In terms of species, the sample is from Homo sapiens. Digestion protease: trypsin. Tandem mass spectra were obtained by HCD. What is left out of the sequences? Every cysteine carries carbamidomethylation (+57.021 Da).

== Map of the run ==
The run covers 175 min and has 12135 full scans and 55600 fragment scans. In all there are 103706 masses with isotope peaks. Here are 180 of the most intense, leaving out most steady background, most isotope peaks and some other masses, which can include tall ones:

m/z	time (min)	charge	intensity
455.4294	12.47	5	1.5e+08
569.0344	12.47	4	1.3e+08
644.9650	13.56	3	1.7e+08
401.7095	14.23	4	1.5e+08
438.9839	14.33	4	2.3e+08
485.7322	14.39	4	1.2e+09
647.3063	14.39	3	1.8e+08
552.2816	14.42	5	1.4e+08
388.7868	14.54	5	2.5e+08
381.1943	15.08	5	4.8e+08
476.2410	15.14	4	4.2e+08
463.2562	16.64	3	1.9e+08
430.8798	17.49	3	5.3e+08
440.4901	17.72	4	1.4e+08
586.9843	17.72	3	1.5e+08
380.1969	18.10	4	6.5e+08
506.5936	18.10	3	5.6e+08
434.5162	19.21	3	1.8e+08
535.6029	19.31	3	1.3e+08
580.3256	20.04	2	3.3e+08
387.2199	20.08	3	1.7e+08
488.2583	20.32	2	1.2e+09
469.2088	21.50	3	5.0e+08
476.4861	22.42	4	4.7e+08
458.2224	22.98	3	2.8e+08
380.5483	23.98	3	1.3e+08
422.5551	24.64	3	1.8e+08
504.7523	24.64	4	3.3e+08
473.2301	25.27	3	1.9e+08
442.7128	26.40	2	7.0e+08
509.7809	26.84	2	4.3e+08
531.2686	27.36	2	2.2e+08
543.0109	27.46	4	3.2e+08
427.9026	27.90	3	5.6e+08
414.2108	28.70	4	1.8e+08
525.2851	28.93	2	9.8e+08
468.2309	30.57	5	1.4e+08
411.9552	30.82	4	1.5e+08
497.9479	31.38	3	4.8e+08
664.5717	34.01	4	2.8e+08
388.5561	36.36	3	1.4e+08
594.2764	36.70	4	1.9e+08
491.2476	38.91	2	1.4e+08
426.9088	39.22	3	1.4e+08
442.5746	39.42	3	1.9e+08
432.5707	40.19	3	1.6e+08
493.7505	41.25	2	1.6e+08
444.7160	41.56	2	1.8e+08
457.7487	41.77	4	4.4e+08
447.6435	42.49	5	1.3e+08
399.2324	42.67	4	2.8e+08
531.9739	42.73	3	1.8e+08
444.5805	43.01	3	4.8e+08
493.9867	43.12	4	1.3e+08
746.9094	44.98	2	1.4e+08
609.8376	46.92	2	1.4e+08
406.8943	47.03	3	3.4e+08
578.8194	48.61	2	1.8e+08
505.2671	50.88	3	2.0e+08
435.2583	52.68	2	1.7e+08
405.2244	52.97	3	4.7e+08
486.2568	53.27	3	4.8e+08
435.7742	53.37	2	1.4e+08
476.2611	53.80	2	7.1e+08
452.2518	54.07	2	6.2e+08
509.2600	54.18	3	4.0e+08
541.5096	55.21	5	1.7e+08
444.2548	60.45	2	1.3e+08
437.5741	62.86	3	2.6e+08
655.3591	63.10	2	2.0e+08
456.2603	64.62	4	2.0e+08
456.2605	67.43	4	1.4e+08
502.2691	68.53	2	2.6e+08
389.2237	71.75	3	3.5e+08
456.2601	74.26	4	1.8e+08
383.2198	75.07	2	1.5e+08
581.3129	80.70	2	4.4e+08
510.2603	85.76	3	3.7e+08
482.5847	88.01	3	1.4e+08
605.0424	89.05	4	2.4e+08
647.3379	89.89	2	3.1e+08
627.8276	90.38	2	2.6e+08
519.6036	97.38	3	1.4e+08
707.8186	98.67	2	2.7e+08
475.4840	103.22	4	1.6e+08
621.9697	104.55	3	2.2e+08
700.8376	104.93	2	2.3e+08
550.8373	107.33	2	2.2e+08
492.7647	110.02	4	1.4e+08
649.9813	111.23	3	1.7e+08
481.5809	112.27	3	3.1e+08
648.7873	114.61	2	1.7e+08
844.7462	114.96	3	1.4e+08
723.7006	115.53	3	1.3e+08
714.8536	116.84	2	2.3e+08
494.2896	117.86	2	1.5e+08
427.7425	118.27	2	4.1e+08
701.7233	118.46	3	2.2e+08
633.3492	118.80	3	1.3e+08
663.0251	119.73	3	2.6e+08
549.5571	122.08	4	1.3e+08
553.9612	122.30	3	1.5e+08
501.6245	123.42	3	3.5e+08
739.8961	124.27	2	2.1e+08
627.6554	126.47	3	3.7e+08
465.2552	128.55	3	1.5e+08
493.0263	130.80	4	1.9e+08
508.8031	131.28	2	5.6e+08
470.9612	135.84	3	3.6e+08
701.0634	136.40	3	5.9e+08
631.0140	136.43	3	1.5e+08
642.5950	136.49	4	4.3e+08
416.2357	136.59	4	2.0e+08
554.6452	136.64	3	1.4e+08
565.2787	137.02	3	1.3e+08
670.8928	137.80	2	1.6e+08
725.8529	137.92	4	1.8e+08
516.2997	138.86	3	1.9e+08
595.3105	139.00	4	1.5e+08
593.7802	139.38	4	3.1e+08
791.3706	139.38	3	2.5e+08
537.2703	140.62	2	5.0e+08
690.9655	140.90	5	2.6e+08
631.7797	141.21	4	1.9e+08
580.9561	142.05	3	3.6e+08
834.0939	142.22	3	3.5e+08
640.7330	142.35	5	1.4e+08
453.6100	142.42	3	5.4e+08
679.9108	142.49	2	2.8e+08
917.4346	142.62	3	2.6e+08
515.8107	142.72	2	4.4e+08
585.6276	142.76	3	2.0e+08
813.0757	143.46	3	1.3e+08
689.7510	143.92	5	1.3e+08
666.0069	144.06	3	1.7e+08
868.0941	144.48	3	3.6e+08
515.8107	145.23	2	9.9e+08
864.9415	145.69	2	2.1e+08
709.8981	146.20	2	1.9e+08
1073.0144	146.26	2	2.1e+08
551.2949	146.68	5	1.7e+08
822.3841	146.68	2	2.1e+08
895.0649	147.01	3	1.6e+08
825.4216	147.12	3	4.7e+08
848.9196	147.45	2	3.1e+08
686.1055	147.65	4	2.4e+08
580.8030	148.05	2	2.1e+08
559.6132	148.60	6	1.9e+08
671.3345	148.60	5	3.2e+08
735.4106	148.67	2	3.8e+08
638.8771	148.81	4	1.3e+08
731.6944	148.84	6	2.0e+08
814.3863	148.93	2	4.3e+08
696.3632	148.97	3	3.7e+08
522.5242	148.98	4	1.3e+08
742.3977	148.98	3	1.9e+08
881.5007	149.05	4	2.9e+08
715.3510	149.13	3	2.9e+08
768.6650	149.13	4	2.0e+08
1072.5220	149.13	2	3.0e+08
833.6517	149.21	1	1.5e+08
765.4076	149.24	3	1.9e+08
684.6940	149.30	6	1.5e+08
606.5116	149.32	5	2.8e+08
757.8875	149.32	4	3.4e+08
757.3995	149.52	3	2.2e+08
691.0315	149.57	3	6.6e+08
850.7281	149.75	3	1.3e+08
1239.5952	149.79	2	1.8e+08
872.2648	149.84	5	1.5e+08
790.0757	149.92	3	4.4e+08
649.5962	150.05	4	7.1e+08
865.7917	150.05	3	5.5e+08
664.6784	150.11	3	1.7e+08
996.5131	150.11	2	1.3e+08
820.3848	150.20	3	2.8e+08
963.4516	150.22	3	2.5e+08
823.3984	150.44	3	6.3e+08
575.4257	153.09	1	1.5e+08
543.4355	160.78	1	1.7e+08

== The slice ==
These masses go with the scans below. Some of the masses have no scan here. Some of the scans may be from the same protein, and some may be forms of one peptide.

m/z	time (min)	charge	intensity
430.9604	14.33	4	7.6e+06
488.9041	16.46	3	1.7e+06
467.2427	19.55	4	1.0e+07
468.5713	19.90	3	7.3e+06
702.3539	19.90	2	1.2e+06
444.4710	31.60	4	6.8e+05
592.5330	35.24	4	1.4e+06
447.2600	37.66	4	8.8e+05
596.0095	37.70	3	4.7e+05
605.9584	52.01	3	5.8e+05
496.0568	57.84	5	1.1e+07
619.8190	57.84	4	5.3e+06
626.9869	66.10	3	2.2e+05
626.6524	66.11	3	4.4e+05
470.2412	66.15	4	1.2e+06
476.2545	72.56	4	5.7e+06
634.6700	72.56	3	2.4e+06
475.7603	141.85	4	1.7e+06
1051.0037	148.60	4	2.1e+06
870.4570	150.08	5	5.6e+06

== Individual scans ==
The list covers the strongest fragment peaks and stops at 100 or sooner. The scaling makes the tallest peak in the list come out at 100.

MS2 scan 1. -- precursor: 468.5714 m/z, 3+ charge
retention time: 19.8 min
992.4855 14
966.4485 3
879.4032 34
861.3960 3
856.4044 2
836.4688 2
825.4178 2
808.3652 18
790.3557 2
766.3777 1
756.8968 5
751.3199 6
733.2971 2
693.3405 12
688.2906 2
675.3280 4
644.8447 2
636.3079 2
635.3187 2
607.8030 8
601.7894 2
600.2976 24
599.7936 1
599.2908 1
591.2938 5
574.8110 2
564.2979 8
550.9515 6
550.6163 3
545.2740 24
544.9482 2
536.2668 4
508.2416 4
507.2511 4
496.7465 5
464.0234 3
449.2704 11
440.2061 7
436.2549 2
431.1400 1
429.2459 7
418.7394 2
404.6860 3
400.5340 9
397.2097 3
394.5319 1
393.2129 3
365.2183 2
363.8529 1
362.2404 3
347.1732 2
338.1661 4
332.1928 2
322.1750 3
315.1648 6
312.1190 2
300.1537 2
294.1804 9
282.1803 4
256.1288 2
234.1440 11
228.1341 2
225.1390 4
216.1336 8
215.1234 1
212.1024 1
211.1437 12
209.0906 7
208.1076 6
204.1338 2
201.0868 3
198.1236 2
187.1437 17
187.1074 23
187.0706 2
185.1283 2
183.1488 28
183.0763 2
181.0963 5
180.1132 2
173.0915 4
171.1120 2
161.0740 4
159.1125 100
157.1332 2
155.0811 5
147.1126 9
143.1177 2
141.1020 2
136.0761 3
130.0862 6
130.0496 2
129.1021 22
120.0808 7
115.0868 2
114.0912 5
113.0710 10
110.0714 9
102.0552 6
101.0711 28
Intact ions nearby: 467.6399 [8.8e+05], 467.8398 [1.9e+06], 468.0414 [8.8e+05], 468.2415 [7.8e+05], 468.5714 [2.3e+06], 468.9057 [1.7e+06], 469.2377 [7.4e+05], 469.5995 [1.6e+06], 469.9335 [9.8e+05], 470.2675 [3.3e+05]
What each peak is:
159.1125,a2
879.4032,y8
183.1488,internal PL-CO
101.0711,imm(Q)
545.2740,y10²⁺
600.2976,y11-H2O²⁺
187.1074,b2
129.1021,y1-H2O
808.3652,y7
992.4855,y9
211.1437,internal PL
693.3405,y6
449.2704,y4
234.1440,y2
147.1126,y1
216.1336,y2-H2O
564.2979,y5
440.2061,y8²⁺
102.0552,imm(E)
315.1648,b3
130.0862,y1-NH3
496.7465,y9²⁺
225.1390,y4²⁺
536.2668,y10-H2O²⁺
675.3280,y6-H2O
338.1661,y6-H2O²⁺
282.1803,internal PLA
404.6860,y7²⁺
362.2404,y3
861.3960,y8-H2O
397.2097,internal PLAD
187.0706,internal AD
228.1341,internal VQ
157.1332,internal LA-CO
790.3557,y7-H2O
185.1283,internal LA
300.1537,internal LAD
347.1732,y6²⁺
363.8529,y10³⁺
431.1400,internal ADED
Top hit: SVQPLADEDSKSK (99%)

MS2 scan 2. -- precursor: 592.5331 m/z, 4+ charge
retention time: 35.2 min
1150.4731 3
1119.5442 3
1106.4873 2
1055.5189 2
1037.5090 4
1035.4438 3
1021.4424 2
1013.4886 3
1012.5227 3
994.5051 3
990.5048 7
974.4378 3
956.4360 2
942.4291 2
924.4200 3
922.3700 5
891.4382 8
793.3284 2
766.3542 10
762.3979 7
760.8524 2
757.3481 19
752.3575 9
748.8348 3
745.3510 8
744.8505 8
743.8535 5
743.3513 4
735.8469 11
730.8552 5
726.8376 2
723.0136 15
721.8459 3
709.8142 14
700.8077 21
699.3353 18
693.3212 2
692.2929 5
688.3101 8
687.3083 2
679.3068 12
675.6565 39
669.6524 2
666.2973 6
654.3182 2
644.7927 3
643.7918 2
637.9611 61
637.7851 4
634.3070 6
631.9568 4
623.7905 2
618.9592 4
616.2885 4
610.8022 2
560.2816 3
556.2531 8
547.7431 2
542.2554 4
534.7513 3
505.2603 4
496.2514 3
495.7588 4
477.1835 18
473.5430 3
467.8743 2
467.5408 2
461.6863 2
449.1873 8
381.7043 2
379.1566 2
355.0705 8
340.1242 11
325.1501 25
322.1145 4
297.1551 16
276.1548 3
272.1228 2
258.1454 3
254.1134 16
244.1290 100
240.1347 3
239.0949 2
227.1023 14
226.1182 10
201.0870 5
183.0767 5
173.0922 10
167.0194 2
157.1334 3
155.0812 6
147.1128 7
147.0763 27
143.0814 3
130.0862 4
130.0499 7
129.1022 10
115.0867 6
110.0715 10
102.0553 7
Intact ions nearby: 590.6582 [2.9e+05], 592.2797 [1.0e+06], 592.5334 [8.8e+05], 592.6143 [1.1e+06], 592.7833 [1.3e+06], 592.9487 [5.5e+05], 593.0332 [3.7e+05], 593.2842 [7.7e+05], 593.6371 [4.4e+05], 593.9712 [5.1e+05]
What each peak is:
244.1290,a3
637.9611,y17³⁺
675.6565,y18³⁺
325.1501,b4-H2O
699.3353,y19³⁺
254.1134,b3-H2O
723.0136,y20³⁺
129.1022,y1-H2O
173.0922,a2
891.4382,y7
147.1128,y1
762.3979,y6
990.5048,y8
102.0553,a1
115.0867,internal AA-CO
634.3070,y5
201.0870,b2
183.0767,b2-H2O
495.7588,y8²⁺
616.2885,y5-H2O
618.9592,y16³⁺
505.2603,y4
130.0862,y1-NH3
143.0814,internal AA
258.1454,y2-H2O
1119.5442,y9
560.2816,y9²⁺
276.1548,y2
272.1228,b3
956.4360,y17²⁺
381.7043,y6²⁺
610.8022,y10²⁺
654.3182,y11²⁺
Top hit: EAAALGSRGSCSTEVEKETQEK (99%)

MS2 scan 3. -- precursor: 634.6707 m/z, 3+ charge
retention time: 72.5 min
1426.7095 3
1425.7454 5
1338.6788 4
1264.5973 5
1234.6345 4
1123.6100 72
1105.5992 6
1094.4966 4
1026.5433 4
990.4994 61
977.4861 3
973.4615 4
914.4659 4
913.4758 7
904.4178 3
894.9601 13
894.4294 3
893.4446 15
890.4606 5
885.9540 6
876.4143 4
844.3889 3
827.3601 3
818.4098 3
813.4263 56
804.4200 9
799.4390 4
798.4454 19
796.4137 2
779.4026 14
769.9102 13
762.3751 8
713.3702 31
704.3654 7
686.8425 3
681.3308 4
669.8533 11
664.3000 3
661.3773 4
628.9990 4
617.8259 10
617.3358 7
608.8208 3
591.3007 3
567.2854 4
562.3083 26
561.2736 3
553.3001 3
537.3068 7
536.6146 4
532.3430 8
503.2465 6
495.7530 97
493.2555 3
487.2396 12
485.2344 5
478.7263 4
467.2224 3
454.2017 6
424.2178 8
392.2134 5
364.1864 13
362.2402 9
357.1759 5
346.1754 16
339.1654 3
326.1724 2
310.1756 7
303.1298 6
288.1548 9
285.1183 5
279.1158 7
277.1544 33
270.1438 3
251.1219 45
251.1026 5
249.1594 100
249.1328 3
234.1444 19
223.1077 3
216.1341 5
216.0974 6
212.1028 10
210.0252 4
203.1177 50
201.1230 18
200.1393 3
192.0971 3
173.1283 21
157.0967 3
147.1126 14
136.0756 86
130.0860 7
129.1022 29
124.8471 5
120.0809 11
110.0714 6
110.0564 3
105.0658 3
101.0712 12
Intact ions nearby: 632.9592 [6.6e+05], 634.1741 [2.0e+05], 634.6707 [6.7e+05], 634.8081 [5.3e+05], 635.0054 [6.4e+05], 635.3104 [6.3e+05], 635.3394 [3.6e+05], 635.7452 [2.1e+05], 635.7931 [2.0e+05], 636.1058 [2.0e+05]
What each peak is:
249.1594,a2
136.0756,imm(Y)
1123.6100,y10
813.4263,y15²⁺
277.1544,b2
713.3702,y13²⁺
129.1022,y1-H2O
562.3083,y10²⁺
173.1283,internal SL-CO
798.4454,y7
234.1444,y2
201.1230,internal SL
346.1754,b3-H2O
147.1126,y1
894.9601,y16²⁺
769.9102,y14²⁺
364.1864,b3
101.0712,imm(Q)
669.8533,y12²⁺
617.8259,y11-NH3²⁺
288.1548,internal SLS
804.4200,y15-H2O²⁺
362.2402,y3
532.3430,y5
913.4758,y8
130.0860,y1-NH3
704.3654,y13-H2O²⁺
617.3358,y11-H2O²⁺
303.1298,internal SSQ
216.0974,internal SQ
110.0714,imm(H)
1105.5992,y10-H2O
885.9540,y16-H2O²⁺
285.1183,internal SSQ-H2O
251.1026,internal YS
216.1341,y2-H2O
1234.6345,y11-NH3
628.9990,precursor-NH3³⁺
270.1438,internal SLS-H2O
553.3001,y10-H2O²⁺
223.1077,internal YS-CO
326.1724,internal PID
Top hit: IYSLSSQPIDHEGIKSK (99%)
Apparently also in the isolation window: FMPNNQLNYK (2+, m/z 634.81): b2 279.1158, y2 310.1756, y3 424.2178, y6 779.4026, y7 893.4446, y8 990.4994

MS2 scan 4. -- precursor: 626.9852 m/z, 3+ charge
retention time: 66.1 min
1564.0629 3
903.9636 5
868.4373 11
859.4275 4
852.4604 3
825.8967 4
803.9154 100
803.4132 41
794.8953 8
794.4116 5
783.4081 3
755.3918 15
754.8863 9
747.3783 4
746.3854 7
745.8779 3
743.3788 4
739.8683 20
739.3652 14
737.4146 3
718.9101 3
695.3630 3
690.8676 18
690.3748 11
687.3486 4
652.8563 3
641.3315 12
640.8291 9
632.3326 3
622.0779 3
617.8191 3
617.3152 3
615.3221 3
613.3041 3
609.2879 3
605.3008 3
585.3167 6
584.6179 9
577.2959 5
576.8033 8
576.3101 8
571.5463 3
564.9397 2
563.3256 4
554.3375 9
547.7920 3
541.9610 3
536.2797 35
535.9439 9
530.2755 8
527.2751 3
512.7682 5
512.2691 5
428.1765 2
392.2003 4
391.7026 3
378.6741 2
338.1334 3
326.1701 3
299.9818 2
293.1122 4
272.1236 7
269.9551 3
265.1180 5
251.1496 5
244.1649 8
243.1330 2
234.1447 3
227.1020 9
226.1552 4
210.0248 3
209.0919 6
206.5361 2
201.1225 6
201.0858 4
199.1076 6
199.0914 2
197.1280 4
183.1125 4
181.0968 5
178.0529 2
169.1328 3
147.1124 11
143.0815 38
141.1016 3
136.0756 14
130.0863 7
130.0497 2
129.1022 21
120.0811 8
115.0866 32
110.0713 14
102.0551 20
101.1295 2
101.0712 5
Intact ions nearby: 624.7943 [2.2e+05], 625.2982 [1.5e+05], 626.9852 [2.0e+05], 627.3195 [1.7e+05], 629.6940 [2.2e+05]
What each peak is:
803.9154,y13²⁺ iso1
803.4132,y13²⁺
143.0815,b2
536.2797,y13³⁺ iso1
115.0866,a2
129.1022,y1-H2O
102.0551,imm(E)
755.3918,y12²⁺ iso1
136.0756,imm(Y)
641.3315,y10²⁺ iso1
147.1124,y1
640.8291,y10²⁺
754.8863,y12²⁺
535.9439,y13³⁺
576.3101,y9²⁺
794.8953,y13-NH3²⁺
272.1236,b3
130.0863,y1-NH3
746.3854,y12-H2O²⁺ iso1
794.4116,y13-H2O²⁺
859.4275,y14-NH3²⁺
745.8779,y12-H2O²⁺
234.1447,y2
326.1701,internal PEV
Top hit: AAEPEVEVEVYRRDSK via the M+2 peak (99%)

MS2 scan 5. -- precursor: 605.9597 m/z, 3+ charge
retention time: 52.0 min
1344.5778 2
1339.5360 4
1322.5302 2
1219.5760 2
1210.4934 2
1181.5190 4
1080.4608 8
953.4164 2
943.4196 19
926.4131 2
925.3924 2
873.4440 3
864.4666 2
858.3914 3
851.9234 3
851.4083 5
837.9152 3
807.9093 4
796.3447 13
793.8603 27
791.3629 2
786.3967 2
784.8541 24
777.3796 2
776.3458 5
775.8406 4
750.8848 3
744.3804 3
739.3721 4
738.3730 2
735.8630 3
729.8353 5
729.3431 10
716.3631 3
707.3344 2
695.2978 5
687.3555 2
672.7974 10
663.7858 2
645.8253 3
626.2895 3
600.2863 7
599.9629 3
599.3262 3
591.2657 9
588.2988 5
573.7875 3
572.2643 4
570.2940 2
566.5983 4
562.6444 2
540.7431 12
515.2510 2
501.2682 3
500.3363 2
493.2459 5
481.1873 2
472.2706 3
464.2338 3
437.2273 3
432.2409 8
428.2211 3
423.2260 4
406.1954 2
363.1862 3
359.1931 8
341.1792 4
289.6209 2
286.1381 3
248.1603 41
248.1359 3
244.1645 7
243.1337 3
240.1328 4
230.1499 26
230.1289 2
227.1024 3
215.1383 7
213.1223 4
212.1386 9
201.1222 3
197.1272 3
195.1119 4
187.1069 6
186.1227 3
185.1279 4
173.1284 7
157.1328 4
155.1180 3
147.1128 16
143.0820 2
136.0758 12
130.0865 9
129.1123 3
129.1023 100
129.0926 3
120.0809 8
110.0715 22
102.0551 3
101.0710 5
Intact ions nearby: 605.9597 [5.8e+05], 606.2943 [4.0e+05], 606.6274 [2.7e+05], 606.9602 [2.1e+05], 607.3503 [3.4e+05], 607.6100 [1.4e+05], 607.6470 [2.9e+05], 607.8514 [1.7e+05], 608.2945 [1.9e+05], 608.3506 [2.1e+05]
What each peak is:
129.1023,y1-H2O
248.1603,y2
793.8603,y13²⁺
230.1499,b2
784.8541,b13²⁺
110.0715,imm(H)
943.4196,y8
147.1128,y1
796.3447,y7
540.7431,y9²⁺
136.0758,imm(Y)
672.7974,y11²⁺
729.3431,y12²⁺
591.2657,y10²⁺
130.0865,y1-NH3
212.1386,b2-H2O
120.0809,imm(F)
359.1931,b3
215.1383,internal EI-CO
600.2863,precursor-NH3³⁺
776.3458,b13-NH3²⁺
695.2978,y6
213.1223,b2-NH3
775.8406,b13-H2O²⁺
341.1792,b3-H2O
1181.5190,y10
243.1337,internal EI
437.2273,b7²⁺
873.4440,b7
464.2338,y4
428.2211,b7-H2O²⁺
363.1862,y3
472.2706,b4
102.0551,imm(E)
663.7858,y11-H2O²⁺
406.1954,internal EIY
1344.5778,y11
Top hit: TKEIYTHFTCATDTK (99%)

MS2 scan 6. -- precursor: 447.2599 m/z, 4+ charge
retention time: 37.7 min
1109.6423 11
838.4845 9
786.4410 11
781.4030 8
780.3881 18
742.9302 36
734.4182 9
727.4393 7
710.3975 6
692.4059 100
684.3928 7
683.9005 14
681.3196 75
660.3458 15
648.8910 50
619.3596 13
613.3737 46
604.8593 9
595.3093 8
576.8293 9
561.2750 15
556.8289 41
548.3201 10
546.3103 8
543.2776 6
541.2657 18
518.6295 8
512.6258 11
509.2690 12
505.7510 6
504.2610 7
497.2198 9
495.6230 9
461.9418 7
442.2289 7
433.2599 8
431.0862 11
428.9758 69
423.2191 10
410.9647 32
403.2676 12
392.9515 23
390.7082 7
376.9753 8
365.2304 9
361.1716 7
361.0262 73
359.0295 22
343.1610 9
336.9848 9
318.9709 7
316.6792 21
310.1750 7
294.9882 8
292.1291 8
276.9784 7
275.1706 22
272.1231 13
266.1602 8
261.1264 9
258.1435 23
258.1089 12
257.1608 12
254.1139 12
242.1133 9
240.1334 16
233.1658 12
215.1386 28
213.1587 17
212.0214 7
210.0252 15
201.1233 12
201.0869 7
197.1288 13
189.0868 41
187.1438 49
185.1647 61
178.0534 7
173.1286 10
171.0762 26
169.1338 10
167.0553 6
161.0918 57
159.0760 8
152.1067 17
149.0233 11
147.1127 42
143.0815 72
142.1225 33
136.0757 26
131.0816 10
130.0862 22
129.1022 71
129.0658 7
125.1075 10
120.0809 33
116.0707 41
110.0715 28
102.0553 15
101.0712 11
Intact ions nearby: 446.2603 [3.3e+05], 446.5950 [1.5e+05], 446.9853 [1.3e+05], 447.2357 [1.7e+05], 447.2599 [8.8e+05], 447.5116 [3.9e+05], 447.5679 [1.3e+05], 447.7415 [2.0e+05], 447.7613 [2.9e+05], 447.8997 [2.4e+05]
What each peak is:
692.4059,y12²⁺
129.1022,y1-H2O
648.8910,y11²⁺
187.1438,a2
613.3737,y10²⁺
147.1127,y1
556.8289,y9²⁺
742.9302,y13²⁺
215.1386,b2
258.1435,y2-NH3
275.1706,y2
130.0862,y1-NH3
683.9005,y12-NH3²⁺
197.1288,b2-H2O
257.1608,y2-H2O
403.2676,y3
786.4410,y14²⁺
101.0712,imm(Q)
548.3201,y9-NH3²⁺
734.4182,y13-NH3²⁺
838.4845,y7-NH3
495.6230,y13³⁺
604.8593,y10-NH3²⁺
727.4393,y6
461.9418,y12³⁺
543.2776,b6-H2O
Top hit: LTSTSAITRQPNIKQK (99%)

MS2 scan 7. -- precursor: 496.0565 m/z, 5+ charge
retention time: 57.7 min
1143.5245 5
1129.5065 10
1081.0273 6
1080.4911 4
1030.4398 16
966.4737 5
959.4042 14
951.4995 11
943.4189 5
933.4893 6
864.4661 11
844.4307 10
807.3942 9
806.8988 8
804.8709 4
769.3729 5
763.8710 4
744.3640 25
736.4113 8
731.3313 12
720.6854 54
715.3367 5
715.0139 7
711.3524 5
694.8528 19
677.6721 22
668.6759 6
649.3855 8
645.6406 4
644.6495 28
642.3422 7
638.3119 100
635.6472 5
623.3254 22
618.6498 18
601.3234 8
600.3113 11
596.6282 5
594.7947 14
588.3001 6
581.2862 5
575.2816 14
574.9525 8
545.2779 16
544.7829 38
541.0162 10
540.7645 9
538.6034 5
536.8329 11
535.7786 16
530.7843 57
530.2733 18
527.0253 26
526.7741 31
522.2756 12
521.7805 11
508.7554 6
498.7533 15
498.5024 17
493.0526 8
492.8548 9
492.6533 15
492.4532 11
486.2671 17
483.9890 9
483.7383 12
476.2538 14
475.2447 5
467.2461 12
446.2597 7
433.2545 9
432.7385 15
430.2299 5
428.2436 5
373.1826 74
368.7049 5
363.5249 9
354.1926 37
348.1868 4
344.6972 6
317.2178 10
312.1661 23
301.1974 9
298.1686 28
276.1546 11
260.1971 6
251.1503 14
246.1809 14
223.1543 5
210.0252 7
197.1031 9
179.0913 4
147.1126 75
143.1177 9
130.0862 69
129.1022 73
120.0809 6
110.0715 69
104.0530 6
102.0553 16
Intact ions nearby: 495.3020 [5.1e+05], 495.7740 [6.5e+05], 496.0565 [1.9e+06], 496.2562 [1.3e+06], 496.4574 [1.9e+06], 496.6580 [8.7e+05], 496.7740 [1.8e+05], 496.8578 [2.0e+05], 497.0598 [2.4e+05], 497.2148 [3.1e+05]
What each peak is:
638.3119,y11²⁺
147.1126,y1
373.1826,b3
129.1022,y1-H2O
130.0862,y1-NH3
110.0715,imm(H)
720.6854,b18³⁺
544.7829,b9²⁺
644.6495,b16³⁺
744.3640,b19³⁺
312.1661,b5²⁺
623.3254,b5
677.6721,b17³⁺
694.8528,y12²⁺
618.6498,y16³⁺
530.2733,y9²⁺
486.2671,b4
102.0553,imm(E)
535.7786,b9-H2O²⁺
432.7385,b7²⁺
492.6533,precursor-NH3⁵⁺
594.7947,y10²⁺
476.2538,b8²⁺
246.1809,y2
251.1503,internal LH
467.2461,b8-H2O²⁺
522.2756,internal RDLH
492.4532,precursor-H2O⁵⁺
864.4661,b7
951.4995,b8
844.4307,b14²⁺
317.2178,y3
492.8548,precursor-NH3⁵⁺ iso1
363.5249,b9³⁺
807.3942,y14²⁺ iso1
601.3234,b10²⁺
736.4113,b6
806.8988,y14²⁺
493.0526,precursor-NH3⁵⁺ iso2
446.2597,y4
933.4893,b8-H2O
430.2299,b11³⁺
223.1543,internal LH-CO
966.4737,b16²⁺
368.7049,b6²⁺
Top hit: TRDLHIQSHISENRDEVEAVK (99%)

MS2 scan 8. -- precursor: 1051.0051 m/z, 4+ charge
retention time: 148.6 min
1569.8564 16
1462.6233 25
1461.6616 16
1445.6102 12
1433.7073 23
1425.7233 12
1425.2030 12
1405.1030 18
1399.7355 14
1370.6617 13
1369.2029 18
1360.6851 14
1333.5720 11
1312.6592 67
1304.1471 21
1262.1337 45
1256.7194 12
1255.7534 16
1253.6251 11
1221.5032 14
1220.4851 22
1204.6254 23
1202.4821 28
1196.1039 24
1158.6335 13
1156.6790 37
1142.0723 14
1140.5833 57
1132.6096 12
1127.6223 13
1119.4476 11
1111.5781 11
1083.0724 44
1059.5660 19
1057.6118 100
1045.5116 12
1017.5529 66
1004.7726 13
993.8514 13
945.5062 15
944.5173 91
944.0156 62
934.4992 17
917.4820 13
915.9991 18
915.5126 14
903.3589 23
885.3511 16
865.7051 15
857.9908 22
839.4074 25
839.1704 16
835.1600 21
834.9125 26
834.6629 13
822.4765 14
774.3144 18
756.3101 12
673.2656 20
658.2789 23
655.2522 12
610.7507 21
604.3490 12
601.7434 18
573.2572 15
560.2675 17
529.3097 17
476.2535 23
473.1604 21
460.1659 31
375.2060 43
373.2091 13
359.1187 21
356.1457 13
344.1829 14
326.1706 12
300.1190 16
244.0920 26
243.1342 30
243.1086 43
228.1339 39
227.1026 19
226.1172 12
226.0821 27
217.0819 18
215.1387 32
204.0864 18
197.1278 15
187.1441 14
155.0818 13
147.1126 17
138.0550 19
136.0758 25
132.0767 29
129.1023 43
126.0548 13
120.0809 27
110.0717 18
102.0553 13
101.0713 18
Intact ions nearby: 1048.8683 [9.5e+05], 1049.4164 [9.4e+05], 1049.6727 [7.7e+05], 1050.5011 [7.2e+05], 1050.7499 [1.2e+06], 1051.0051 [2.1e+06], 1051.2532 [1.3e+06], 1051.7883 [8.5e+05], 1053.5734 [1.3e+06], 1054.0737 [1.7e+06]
What each peak is:
1057.6118,y9
944.5173,y18²⁺ iso1
1312.6592,y24²⁺
1017.5529,y19²⁺
944.0156,y18²⁺
1140.5833,y21²⁺
1262.1337,y23²⁺
1083.0724,y20²⁺
129.1023,y1-H2O
243.1086,b2
375.2060,y3
1156.6790,y10
215.1387,internal LT
460.1659,internal TDQD
243.1342,internal LE
1202.4821,b11-H2O
120.0809,imm(F)
226.0821,b2-NH3
244.0920,internal QD
1462.6233,b13
1196.1039,y22-NH3²⁺
1433.7073,y26²⁺
476.2535,y4
903.3589,b8
1204.6254,y22²⁺
857.9908,y16²⁺
1220.4851,b11
359.1187,internal QDD
473.1604,b4
1304.1471,y24-NH3²⁺
673.2656,b6
227.1026,internal PE
101.0713,imm(Q)
217.0819,internal TD
1369.2029,y25²⁺
774.3144,b7
147.1126,y1
529.3097,y9²⁺
885.3511,b8-H2O
1255.7534,y11
197.1278,internal VP
187.1441,internal LT-CO
822.4765,y15²⁺
915.5126,y17²⁺
344.1829,internal LTE
1360.6851,y25-NH3²⁺
102.0553,imm(E)
993.8514,y27³⁺
326.1706,internal VPE
1445.6102,b13-NH3
756.3101,b7-H2O
604.3490,y5
1425.2030,y26-NH3²⁺
1253.6251,y23-NH3²⁺
1333.5720,b12
1119.4476,b10
Top hit: NQDDSLTETDTLEITDQDMFGDASTSLVVPEKVKTPMK via the M+2 peak (99%)

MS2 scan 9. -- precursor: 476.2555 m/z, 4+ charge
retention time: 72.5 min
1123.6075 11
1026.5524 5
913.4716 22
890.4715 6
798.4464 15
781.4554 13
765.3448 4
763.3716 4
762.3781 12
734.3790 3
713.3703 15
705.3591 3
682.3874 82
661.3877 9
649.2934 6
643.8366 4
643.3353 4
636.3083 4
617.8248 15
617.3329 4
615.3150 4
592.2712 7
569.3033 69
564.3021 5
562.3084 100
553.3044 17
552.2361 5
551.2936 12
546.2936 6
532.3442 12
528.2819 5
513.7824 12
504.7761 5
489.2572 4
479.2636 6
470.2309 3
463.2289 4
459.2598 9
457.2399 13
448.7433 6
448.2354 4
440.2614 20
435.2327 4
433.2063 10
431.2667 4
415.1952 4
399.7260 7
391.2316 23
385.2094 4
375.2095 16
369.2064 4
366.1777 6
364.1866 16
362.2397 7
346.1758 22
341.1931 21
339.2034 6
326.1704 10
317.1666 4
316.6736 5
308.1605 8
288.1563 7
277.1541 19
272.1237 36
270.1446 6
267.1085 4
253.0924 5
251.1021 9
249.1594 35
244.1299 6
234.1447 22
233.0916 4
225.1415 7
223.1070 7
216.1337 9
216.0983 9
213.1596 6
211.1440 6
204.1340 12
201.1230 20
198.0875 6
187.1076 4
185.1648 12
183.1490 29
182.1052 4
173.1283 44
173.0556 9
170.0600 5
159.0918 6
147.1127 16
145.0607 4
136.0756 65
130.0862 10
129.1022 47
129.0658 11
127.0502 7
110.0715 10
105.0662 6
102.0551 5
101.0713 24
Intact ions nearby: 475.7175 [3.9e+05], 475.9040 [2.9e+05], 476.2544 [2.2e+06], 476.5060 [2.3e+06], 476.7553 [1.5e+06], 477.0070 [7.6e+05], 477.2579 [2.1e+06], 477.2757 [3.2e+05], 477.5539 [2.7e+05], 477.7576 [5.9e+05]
Same neutral mass as scan 3, in a different charge state and at about the same time. Shared peaks include that scan's y2, y3, y5, y7, y8, y10, y10²⁺ and y13²⁺.
What each peak is:
562.3084,y10²⁺
136.0756,imm(Y)
129.1022,y1-H2O
173.1283,internal SL-CO
249.1594,a2
183.1490,internal PI-CO
101.0713,imm(Q)
234.1447,y2
913.4716,y8
346.1758,b3-H2O
201.1230,internal SL
277.1541,b2
553.3044,y10-H2O²⁺
364.1866,b3
375.2095,y10³⁺
147.1127,y1
713.3703,y13²⁺
617.8248,y11-NH3²⁺
798.4464,y7
457.2399,y8²⁺
513.7824,y9²⁺
532.3442,y5
1123.6075,y10
110.0715,imm(H)
130.0862,y1-NH3
326.1704,internal PID
216.0983,internal SQ
459.2598,b4-H2O
661.3877,y6
251.1021,internal YS
216.1337,y2-H2O
362.2397,y3
288.1563,internal SLS
592.2712,internal PIDHE
223.1070,internal YS-CO
399.7260,y7²⁺
198.0875,internal SQ-H2O
546.2936,b5-H2O
270.1446,internal SLS-H2O
211.1440,internal PI
366.1777,internal IDH
649.2934,internal PIDHEG
339.2034,internal QPI
504.7761,y9-H2O²⁺
1026.5524,y9
564.3021,b5
253.0924,internal DH
102.0551,imm(E)
448.2354,y8-H2O²⁺
617.3329,y11-H2O²⁺
233.0916,internal YS-H2O
463.2289,internal PIDH
267.1085,internal HE
Top hit: IYSLSSQPIDHEGIKSK (99%)

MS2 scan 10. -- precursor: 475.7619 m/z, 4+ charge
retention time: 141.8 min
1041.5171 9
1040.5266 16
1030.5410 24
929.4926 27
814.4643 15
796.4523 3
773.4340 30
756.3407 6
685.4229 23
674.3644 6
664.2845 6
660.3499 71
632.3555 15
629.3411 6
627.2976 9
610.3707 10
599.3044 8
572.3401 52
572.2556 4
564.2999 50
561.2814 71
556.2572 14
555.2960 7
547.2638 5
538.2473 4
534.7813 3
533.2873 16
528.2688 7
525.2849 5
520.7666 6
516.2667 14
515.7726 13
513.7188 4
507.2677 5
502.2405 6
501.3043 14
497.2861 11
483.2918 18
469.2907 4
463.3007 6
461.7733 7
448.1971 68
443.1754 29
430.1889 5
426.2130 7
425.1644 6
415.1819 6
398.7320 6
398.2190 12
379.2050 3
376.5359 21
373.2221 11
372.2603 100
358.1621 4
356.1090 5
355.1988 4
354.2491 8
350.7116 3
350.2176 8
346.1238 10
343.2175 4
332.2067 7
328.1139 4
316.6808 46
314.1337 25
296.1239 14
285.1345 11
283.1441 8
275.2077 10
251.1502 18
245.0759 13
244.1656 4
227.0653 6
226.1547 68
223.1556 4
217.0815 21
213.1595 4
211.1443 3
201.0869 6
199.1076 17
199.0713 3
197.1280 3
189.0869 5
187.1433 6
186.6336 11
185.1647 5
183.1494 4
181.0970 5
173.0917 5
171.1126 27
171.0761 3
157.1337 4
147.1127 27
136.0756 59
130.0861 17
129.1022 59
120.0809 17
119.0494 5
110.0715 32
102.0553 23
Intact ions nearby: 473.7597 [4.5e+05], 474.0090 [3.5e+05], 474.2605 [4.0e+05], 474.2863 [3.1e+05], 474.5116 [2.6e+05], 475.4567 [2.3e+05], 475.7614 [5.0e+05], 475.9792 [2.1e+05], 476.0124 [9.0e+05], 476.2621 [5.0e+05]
What each peak is:
372.2603,y3
561.2814,b4
660.3499,b5
448.1971,b3
226.1547,internal PK
129.1022,y1-H2O
136.0756,imm(Y)
572.3401,y5
564.2999,y10²⁺
110.0715,imm(H)
773.4340,b6
443.1754,internal PTDE
171.1126,internal PT-CO
929.4926,y8
147.1127,y1
314.1337,internal PTD
1030.5410,y9
102.0553,imm(E)
685.4229,y6
217.0815,internal TD
376.5359,y10³⁺
483.2918,y4-H2O
251.1502,internal HL
130.0861,y1-NH3
199.1076,internal PT
120.0809,imm(F)
533.2873,a4
814.4643,y7
632.3555,a5
556.2572,internal PTDEL
501.3043,y4
296.1239,internal PTD-H2O
245.0759,internal DE
515.7726,y9²⁺
398.2190,internal FHL
186.6336,y3²⁺
285.1345,internal FH
497.2861,internal FHLV
275.2077,y2
346.1238,internal TDE
627.2976,internal PTDELA
599.3044,b10-H2O²⁺
283.1441,a2
354.2491,y3-H2O
350.2176,internal HLV
555.2960,y10-H2O²⁺
398.7320,y7-H2O²⁺
463.3007,internal HLVL
201.0869,internal AE
227.0653,internal DE-H2O
430.1889,b3-H2O
189.0869,internal TD-CO
185.1647,internal LV-CO
181.0970,internal PT-H2O
173.0917,internal AE-CO
343.2175,y6²⁺
183.1494,internal LP-CO
223.1556,internal HL-CO
355.1988,internal EPK
213.1595,internal LV
328.1139,internal TDE-H2O
358.1621,internal DEL
199.0713,internal TD-H2O
534.7813,b9-H2O²⁺
796.4523,y7-H2O
211.1443,internal LP
Top hit: YFHLVLPTDELAEPKK (99%)

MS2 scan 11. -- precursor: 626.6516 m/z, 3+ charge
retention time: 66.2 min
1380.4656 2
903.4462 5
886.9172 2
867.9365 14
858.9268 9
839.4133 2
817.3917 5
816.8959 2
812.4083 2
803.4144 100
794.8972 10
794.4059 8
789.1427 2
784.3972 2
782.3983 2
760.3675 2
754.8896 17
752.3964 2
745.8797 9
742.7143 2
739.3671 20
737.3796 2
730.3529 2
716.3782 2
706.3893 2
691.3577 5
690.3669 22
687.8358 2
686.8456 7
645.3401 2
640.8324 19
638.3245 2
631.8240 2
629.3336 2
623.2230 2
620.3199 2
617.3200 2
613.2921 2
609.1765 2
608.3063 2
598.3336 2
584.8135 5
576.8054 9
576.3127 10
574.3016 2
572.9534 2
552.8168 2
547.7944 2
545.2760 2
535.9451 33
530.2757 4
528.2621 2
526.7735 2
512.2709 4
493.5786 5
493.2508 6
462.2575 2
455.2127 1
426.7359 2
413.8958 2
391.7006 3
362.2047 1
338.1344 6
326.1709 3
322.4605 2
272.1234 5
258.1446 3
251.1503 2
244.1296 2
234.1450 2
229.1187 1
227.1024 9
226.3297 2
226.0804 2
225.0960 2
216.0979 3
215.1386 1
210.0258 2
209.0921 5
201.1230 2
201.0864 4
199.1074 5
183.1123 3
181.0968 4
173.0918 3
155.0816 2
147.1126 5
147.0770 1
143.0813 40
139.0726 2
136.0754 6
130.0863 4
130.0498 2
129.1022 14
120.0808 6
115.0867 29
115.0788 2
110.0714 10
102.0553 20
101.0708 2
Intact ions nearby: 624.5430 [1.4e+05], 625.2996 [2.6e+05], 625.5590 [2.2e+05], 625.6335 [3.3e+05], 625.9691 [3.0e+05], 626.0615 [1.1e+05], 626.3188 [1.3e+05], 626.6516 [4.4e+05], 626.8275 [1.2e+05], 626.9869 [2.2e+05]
What each peak is:
803.4144,y13²⁺
143.0813,b2
535.9451,y13³⁺
115.0867,a2
690.3669,y11²⁺
102.0553,imm(E)
640.8324,y10²⁺
754.8896,y12²⁺
129.1022,y1-H2O
867.9365,y14²⁺
794.8972,y13-NH3²⁺
576.3127,y9²⁺
858.9268,y14-H2O²⁺
745.8797,y12-H2O²⁺
227.1024,internal EP
794.4059,y13-H2O²⁺
686.8456,b12²⁺
136.0754,imm(Y)
147.1126,y1
272.1234,b3
209.0921,internal EP-H2O
199.1074,internal EP-CO
903.4462,y15²⁺
130.0863,y1-NH3
201.0864,internal AE
173.0918,internal AE-CO
326.1709,internal PEV
631.8240,y10-H2O²⁺
234.1450,y2
462.2575,y7²⁺
201.1230,internal EV-CO
526.7735,y8²⁺
244.1296,a3
620.3199,precursor-H2O³⁺
455.2127,internal EPEV
229.1187,internal EV
Top hit: AAEPEVEVEVYRRDSK via the M+1 peak (99%)

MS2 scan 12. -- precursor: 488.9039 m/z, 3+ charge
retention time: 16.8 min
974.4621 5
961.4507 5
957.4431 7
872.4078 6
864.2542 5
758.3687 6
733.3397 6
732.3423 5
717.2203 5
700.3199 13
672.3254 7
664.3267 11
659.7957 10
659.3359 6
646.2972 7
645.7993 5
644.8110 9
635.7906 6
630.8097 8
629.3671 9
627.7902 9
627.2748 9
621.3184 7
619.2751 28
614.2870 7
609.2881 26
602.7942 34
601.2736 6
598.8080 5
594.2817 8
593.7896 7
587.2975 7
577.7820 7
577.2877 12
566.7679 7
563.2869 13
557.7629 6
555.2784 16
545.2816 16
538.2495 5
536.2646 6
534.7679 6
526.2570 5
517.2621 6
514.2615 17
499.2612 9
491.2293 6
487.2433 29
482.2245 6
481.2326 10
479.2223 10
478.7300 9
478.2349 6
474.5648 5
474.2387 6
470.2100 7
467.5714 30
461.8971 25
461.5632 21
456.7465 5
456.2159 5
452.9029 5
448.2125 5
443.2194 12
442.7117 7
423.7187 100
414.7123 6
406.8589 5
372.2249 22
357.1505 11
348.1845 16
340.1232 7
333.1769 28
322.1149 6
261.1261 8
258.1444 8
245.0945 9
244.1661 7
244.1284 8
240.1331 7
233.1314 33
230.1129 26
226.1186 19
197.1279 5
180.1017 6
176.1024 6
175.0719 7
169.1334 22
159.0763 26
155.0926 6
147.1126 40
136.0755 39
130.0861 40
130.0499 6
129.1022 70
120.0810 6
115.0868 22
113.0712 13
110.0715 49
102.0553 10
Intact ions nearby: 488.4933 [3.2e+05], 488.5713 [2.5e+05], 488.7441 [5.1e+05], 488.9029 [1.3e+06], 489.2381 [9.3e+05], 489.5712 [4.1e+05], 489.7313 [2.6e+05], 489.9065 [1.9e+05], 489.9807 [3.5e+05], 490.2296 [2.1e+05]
What each peak is:
423.7187,y7²⁺
129.1022,y1-H2O
147.1126,y1
130.0861,y1-NH3
602.7942,y10²⁺
233.1314,a2
467.5714,precursor-CH4SO³⁺
333.1769,y3
619.2751,b5
514.2615,internal N(deam)LRE
555.2784,b5-CH4SO
545.2816,y9²⁺
102.0553,imm(E)
659.7957,b11²⁺
481.2326,y8²⁺
258.1444,y2-H2O
261.1261,b2
594.2817,y10-NH3²⁺
593.7896,y10-H2O²⁺
566.7679,b9²⁺
557.7629,b9-H2O²⁺
659.3359,y11²⁺
414.7123,y7-H2O²⁺
733.3397,y6
197.1279,b2-CH4SO
961.4507,y8
Top hit: M(ox)IDKN(deam)LREDGEK (99%)

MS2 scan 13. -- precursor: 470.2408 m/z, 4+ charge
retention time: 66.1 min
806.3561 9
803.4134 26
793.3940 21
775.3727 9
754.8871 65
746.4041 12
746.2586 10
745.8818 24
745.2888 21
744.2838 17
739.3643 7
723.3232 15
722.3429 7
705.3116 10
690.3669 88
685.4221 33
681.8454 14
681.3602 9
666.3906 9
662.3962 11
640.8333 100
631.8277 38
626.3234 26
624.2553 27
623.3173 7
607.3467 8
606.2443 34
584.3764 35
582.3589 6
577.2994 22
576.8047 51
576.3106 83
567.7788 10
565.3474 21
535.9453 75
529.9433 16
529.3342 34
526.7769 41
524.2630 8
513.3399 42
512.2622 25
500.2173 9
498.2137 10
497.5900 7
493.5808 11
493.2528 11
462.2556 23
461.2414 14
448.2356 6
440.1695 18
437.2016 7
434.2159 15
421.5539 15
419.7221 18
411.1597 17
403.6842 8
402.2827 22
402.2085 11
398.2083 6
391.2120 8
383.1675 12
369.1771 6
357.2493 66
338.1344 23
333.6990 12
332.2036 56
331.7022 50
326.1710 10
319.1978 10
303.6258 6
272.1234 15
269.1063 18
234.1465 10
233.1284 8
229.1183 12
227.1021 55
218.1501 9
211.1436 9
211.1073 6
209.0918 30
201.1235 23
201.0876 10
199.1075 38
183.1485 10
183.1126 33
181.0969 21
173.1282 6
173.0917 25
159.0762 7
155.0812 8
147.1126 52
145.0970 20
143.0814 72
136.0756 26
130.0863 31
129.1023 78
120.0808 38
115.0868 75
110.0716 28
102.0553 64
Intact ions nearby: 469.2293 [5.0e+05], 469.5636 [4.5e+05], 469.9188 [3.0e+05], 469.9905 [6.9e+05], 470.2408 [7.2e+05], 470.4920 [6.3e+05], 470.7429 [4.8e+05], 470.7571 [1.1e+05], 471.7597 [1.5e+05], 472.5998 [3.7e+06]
What each peak is:
640.8333,y10²⁺
690.3669,y11²⁺
576.3106,y9²⁺
129.1023,y1-H2O
115.0868,a2
535.9453,y13³⁺
143.0814,b2
754.8871,y12²⁺
102.0553,imm(E)
147.1126,y1
526.7769,y8²⁺
631.8277,y10-H2O²⁺
130.0863,y1-NH3
136.0756,imm(Y)
803.4134,y13²⁺
745.8818,y12-H2O²⁺
462.2556,y7²⁺
272.1234,b3
402.2085,y13⁴⁺
498.2137,b5
234.1465,y2
326.1710,internal PEV
681.3602,y11-H2O²⁺
369.1771,b4
Top hit: AAEPEVEVEVYRRDSK via the M+1 peak (99%)

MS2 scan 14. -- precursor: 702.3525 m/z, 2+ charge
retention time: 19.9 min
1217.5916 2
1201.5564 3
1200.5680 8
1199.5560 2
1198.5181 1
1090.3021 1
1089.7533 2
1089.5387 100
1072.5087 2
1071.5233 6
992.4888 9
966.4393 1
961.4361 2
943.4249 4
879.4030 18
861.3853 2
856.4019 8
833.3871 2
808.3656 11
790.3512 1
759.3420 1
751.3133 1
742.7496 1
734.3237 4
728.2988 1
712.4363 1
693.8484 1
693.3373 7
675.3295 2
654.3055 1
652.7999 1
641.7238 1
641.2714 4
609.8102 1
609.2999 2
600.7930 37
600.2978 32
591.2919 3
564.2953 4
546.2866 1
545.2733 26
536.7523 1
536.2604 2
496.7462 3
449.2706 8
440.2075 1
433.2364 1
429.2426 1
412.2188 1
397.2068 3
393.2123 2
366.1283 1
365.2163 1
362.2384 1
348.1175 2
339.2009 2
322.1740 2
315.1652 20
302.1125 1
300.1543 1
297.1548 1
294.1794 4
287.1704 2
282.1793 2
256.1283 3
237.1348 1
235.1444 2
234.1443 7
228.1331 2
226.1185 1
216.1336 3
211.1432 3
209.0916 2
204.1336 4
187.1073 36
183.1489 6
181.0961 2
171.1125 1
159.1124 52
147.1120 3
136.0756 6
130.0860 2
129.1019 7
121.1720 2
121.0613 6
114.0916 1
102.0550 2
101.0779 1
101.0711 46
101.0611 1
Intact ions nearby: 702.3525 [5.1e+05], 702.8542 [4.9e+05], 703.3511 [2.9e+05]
The same neutral mass as scan 1, in a different charge state and at about the same time. Recurring here: scan 1's y5, y6, y7, y8, y8²⁺, y9, y9²⁺ and y10²⁺.
What each peak is:
1089.5387,y10
159.1124,a2
101.0711,imm(Q)
600.7930,y11-NH3²⁺
187.1073,b2
600.2978,y11-H2O²⁺
545.2733,y10²⁺
315.1652,b3
879.4030,y8
808.3656,y7
992.4888,y9
449.2706,y4
1200.5680,y11-NH3
693.3373,y6
234.1443,y2
129.1019,y1-H2O
1071.5233,y10-H2O
183.1489,internal PL-CO
564.2953,y5
641.2714,internal PLADED
211.1432,internal PL
397.2068,internal PLAD
147.1120,y1
216.1336,y2-H2O
496.7462,y9²⁺
228.1331,internal VQ
1072.5087,y10-NH3
1217.5916,y11
130.0860,y1-NH3
339.2009,internal QPL
282.1793,internal PLA
861.3853,y8-H2O
675.3295,y6-H2O
287.1704,a3
609.2999,y11²⁺
102.0550,imm(E)
790.3512,y7-H2O
440.2075,y8²⁺
546.2866,y5-H2O
300.1543,internal LAD
226.1185,internal QP
297.1548,b3-H2O
412.2188,b4
362.2384,y3
Top hit: SVQPLADEDSKSK (99%)

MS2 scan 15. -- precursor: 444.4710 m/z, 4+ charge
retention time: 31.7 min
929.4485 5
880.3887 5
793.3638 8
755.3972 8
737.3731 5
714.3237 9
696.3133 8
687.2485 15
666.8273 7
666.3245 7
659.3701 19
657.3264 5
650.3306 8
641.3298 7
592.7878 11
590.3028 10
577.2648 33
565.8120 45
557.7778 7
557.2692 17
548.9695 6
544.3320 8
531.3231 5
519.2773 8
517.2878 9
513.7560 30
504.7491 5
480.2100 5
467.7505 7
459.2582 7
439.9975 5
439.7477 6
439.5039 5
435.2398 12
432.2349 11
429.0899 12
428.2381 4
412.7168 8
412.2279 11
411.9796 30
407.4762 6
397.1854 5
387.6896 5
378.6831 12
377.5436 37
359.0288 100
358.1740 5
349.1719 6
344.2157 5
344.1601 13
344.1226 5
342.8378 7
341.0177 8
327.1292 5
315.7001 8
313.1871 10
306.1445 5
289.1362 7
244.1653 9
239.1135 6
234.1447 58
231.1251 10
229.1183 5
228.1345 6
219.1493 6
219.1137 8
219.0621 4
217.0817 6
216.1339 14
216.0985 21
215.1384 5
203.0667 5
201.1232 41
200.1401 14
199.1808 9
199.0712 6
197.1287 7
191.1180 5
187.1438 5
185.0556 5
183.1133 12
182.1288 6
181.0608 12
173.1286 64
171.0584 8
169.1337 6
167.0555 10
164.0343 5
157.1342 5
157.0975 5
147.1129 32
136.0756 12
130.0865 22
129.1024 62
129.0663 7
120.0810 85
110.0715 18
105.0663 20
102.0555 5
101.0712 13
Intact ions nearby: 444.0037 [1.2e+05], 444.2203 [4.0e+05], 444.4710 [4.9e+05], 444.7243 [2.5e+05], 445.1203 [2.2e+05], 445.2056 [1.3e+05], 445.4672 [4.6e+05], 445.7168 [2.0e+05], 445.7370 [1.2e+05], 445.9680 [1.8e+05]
What each peak is:
120.0810,imm(F)
129.1024,y1-H2O
234.1447,y2
577.2648,y5
147.1129,y1
513.7560,y9²⁺
130.0865,y1-NH3
216.0985,b2
110.0715,imm(H)
557.2692,y10²⁺
216.1339,y2-H2O
344.1601,b3
101.0712,imm(Q)
592.7878,y11²⁺
313.1871,internal PSK
714.3237,y6
696.3133,y6-H2O
666.8273,y12²⁺ iso1
666.3245,y12²⁺
289.1362,y5²⁺
342.8378,y9³⁺
349.1719,y3
199.0712,b2-NH3
306.1445,internal FAS
929.4485,y8
504.7491,y9-H2O²⁺
480.2100,y4
327.1292,b3-NH3
657.3264,y12-H2O²⁺
Top hit: SQQVFASPSKHPMDSK via the M+1 peak (99%)

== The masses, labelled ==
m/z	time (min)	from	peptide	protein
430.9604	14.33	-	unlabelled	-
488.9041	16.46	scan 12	M(ox)IDKN(deam)LREDGEK	GNAI2
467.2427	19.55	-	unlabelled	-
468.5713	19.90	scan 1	SVQPLADEDSKSK	PDE1B
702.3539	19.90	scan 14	SVQPLADEDSKSK	PDE1B
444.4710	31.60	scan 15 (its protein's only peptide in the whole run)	SQQVFASPSKHPMDSK via the M+1 peak	KIAA0930 (rests on one peptide)
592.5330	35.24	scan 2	EAAALGSRGSCSTEVEKETQEK	ATP6V1G1
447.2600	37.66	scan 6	LTSTSAITRQPNIKQK	PACS1
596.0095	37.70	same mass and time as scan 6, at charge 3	LTSTSAITRQPNIKQK	PACS1
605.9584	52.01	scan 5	TKEIYTHFTCATDTK	GNAI2 (or a close relative)
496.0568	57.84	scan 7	TRDLHIQSHISENRDEVEAVK	GDA
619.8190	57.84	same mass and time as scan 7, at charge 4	TRDLHIQSHISENRDEVEAVK	GDA
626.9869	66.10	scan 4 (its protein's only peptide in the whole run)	AAEPEVEVEVYRRDSK via the M+2 peak	KIAA0930 (rests on one peptide)
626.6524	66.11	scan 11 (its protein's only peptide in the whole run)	AAEPEVEVEVYRRDSK via the M+1 peak	KIAA0930 (rests on one peptide)
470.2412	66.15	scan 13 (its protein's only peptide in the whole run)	AAEPEVEVEVYRRDSK via the M+1 peak	KIAA0930 (rests on one peptide)
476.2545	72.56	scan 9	IYSLSSQPIDHEGIKSK	PACS1
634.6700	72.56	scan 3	IYSLSSQPIDHEGIKSK	PACS1
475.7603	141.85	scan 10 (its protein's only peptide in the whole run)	YFHLVLPTDELAEPKK	PLXND1 (rests on one peptide)
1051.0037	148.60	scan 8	NQDDSLTETDTLEITDQDMFGDASTSLVVPEKVKTPMK via the M+2 peak	PACS1
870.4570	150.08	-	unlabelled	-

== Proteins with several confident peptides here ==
- Scans 3, 6, 8 and 9: 3 peptides of Phosphofurin acidic cluster sorting protein 1 (PACS1, Q6VY07). These scans cover residues 250-266, 318-333 and 447-484 of its 963 residues.
- Scans 4, 11, 13 and 15: 2 peptides of Uncharacterized protein KIAA0930 (KIAA0930, Q6ICG6). These scans cover residues 73-88 and 137-152 of its 404 residues.
- Scans 5 and 12: 2 peptides of Guanine nucleotide-binding protein G(i) subunit alpha-2 (GNAI2, P04899). These scans cover residues 18-29 and 317-331 of its 355 residues. 1 of the peptides could also come from a close relative.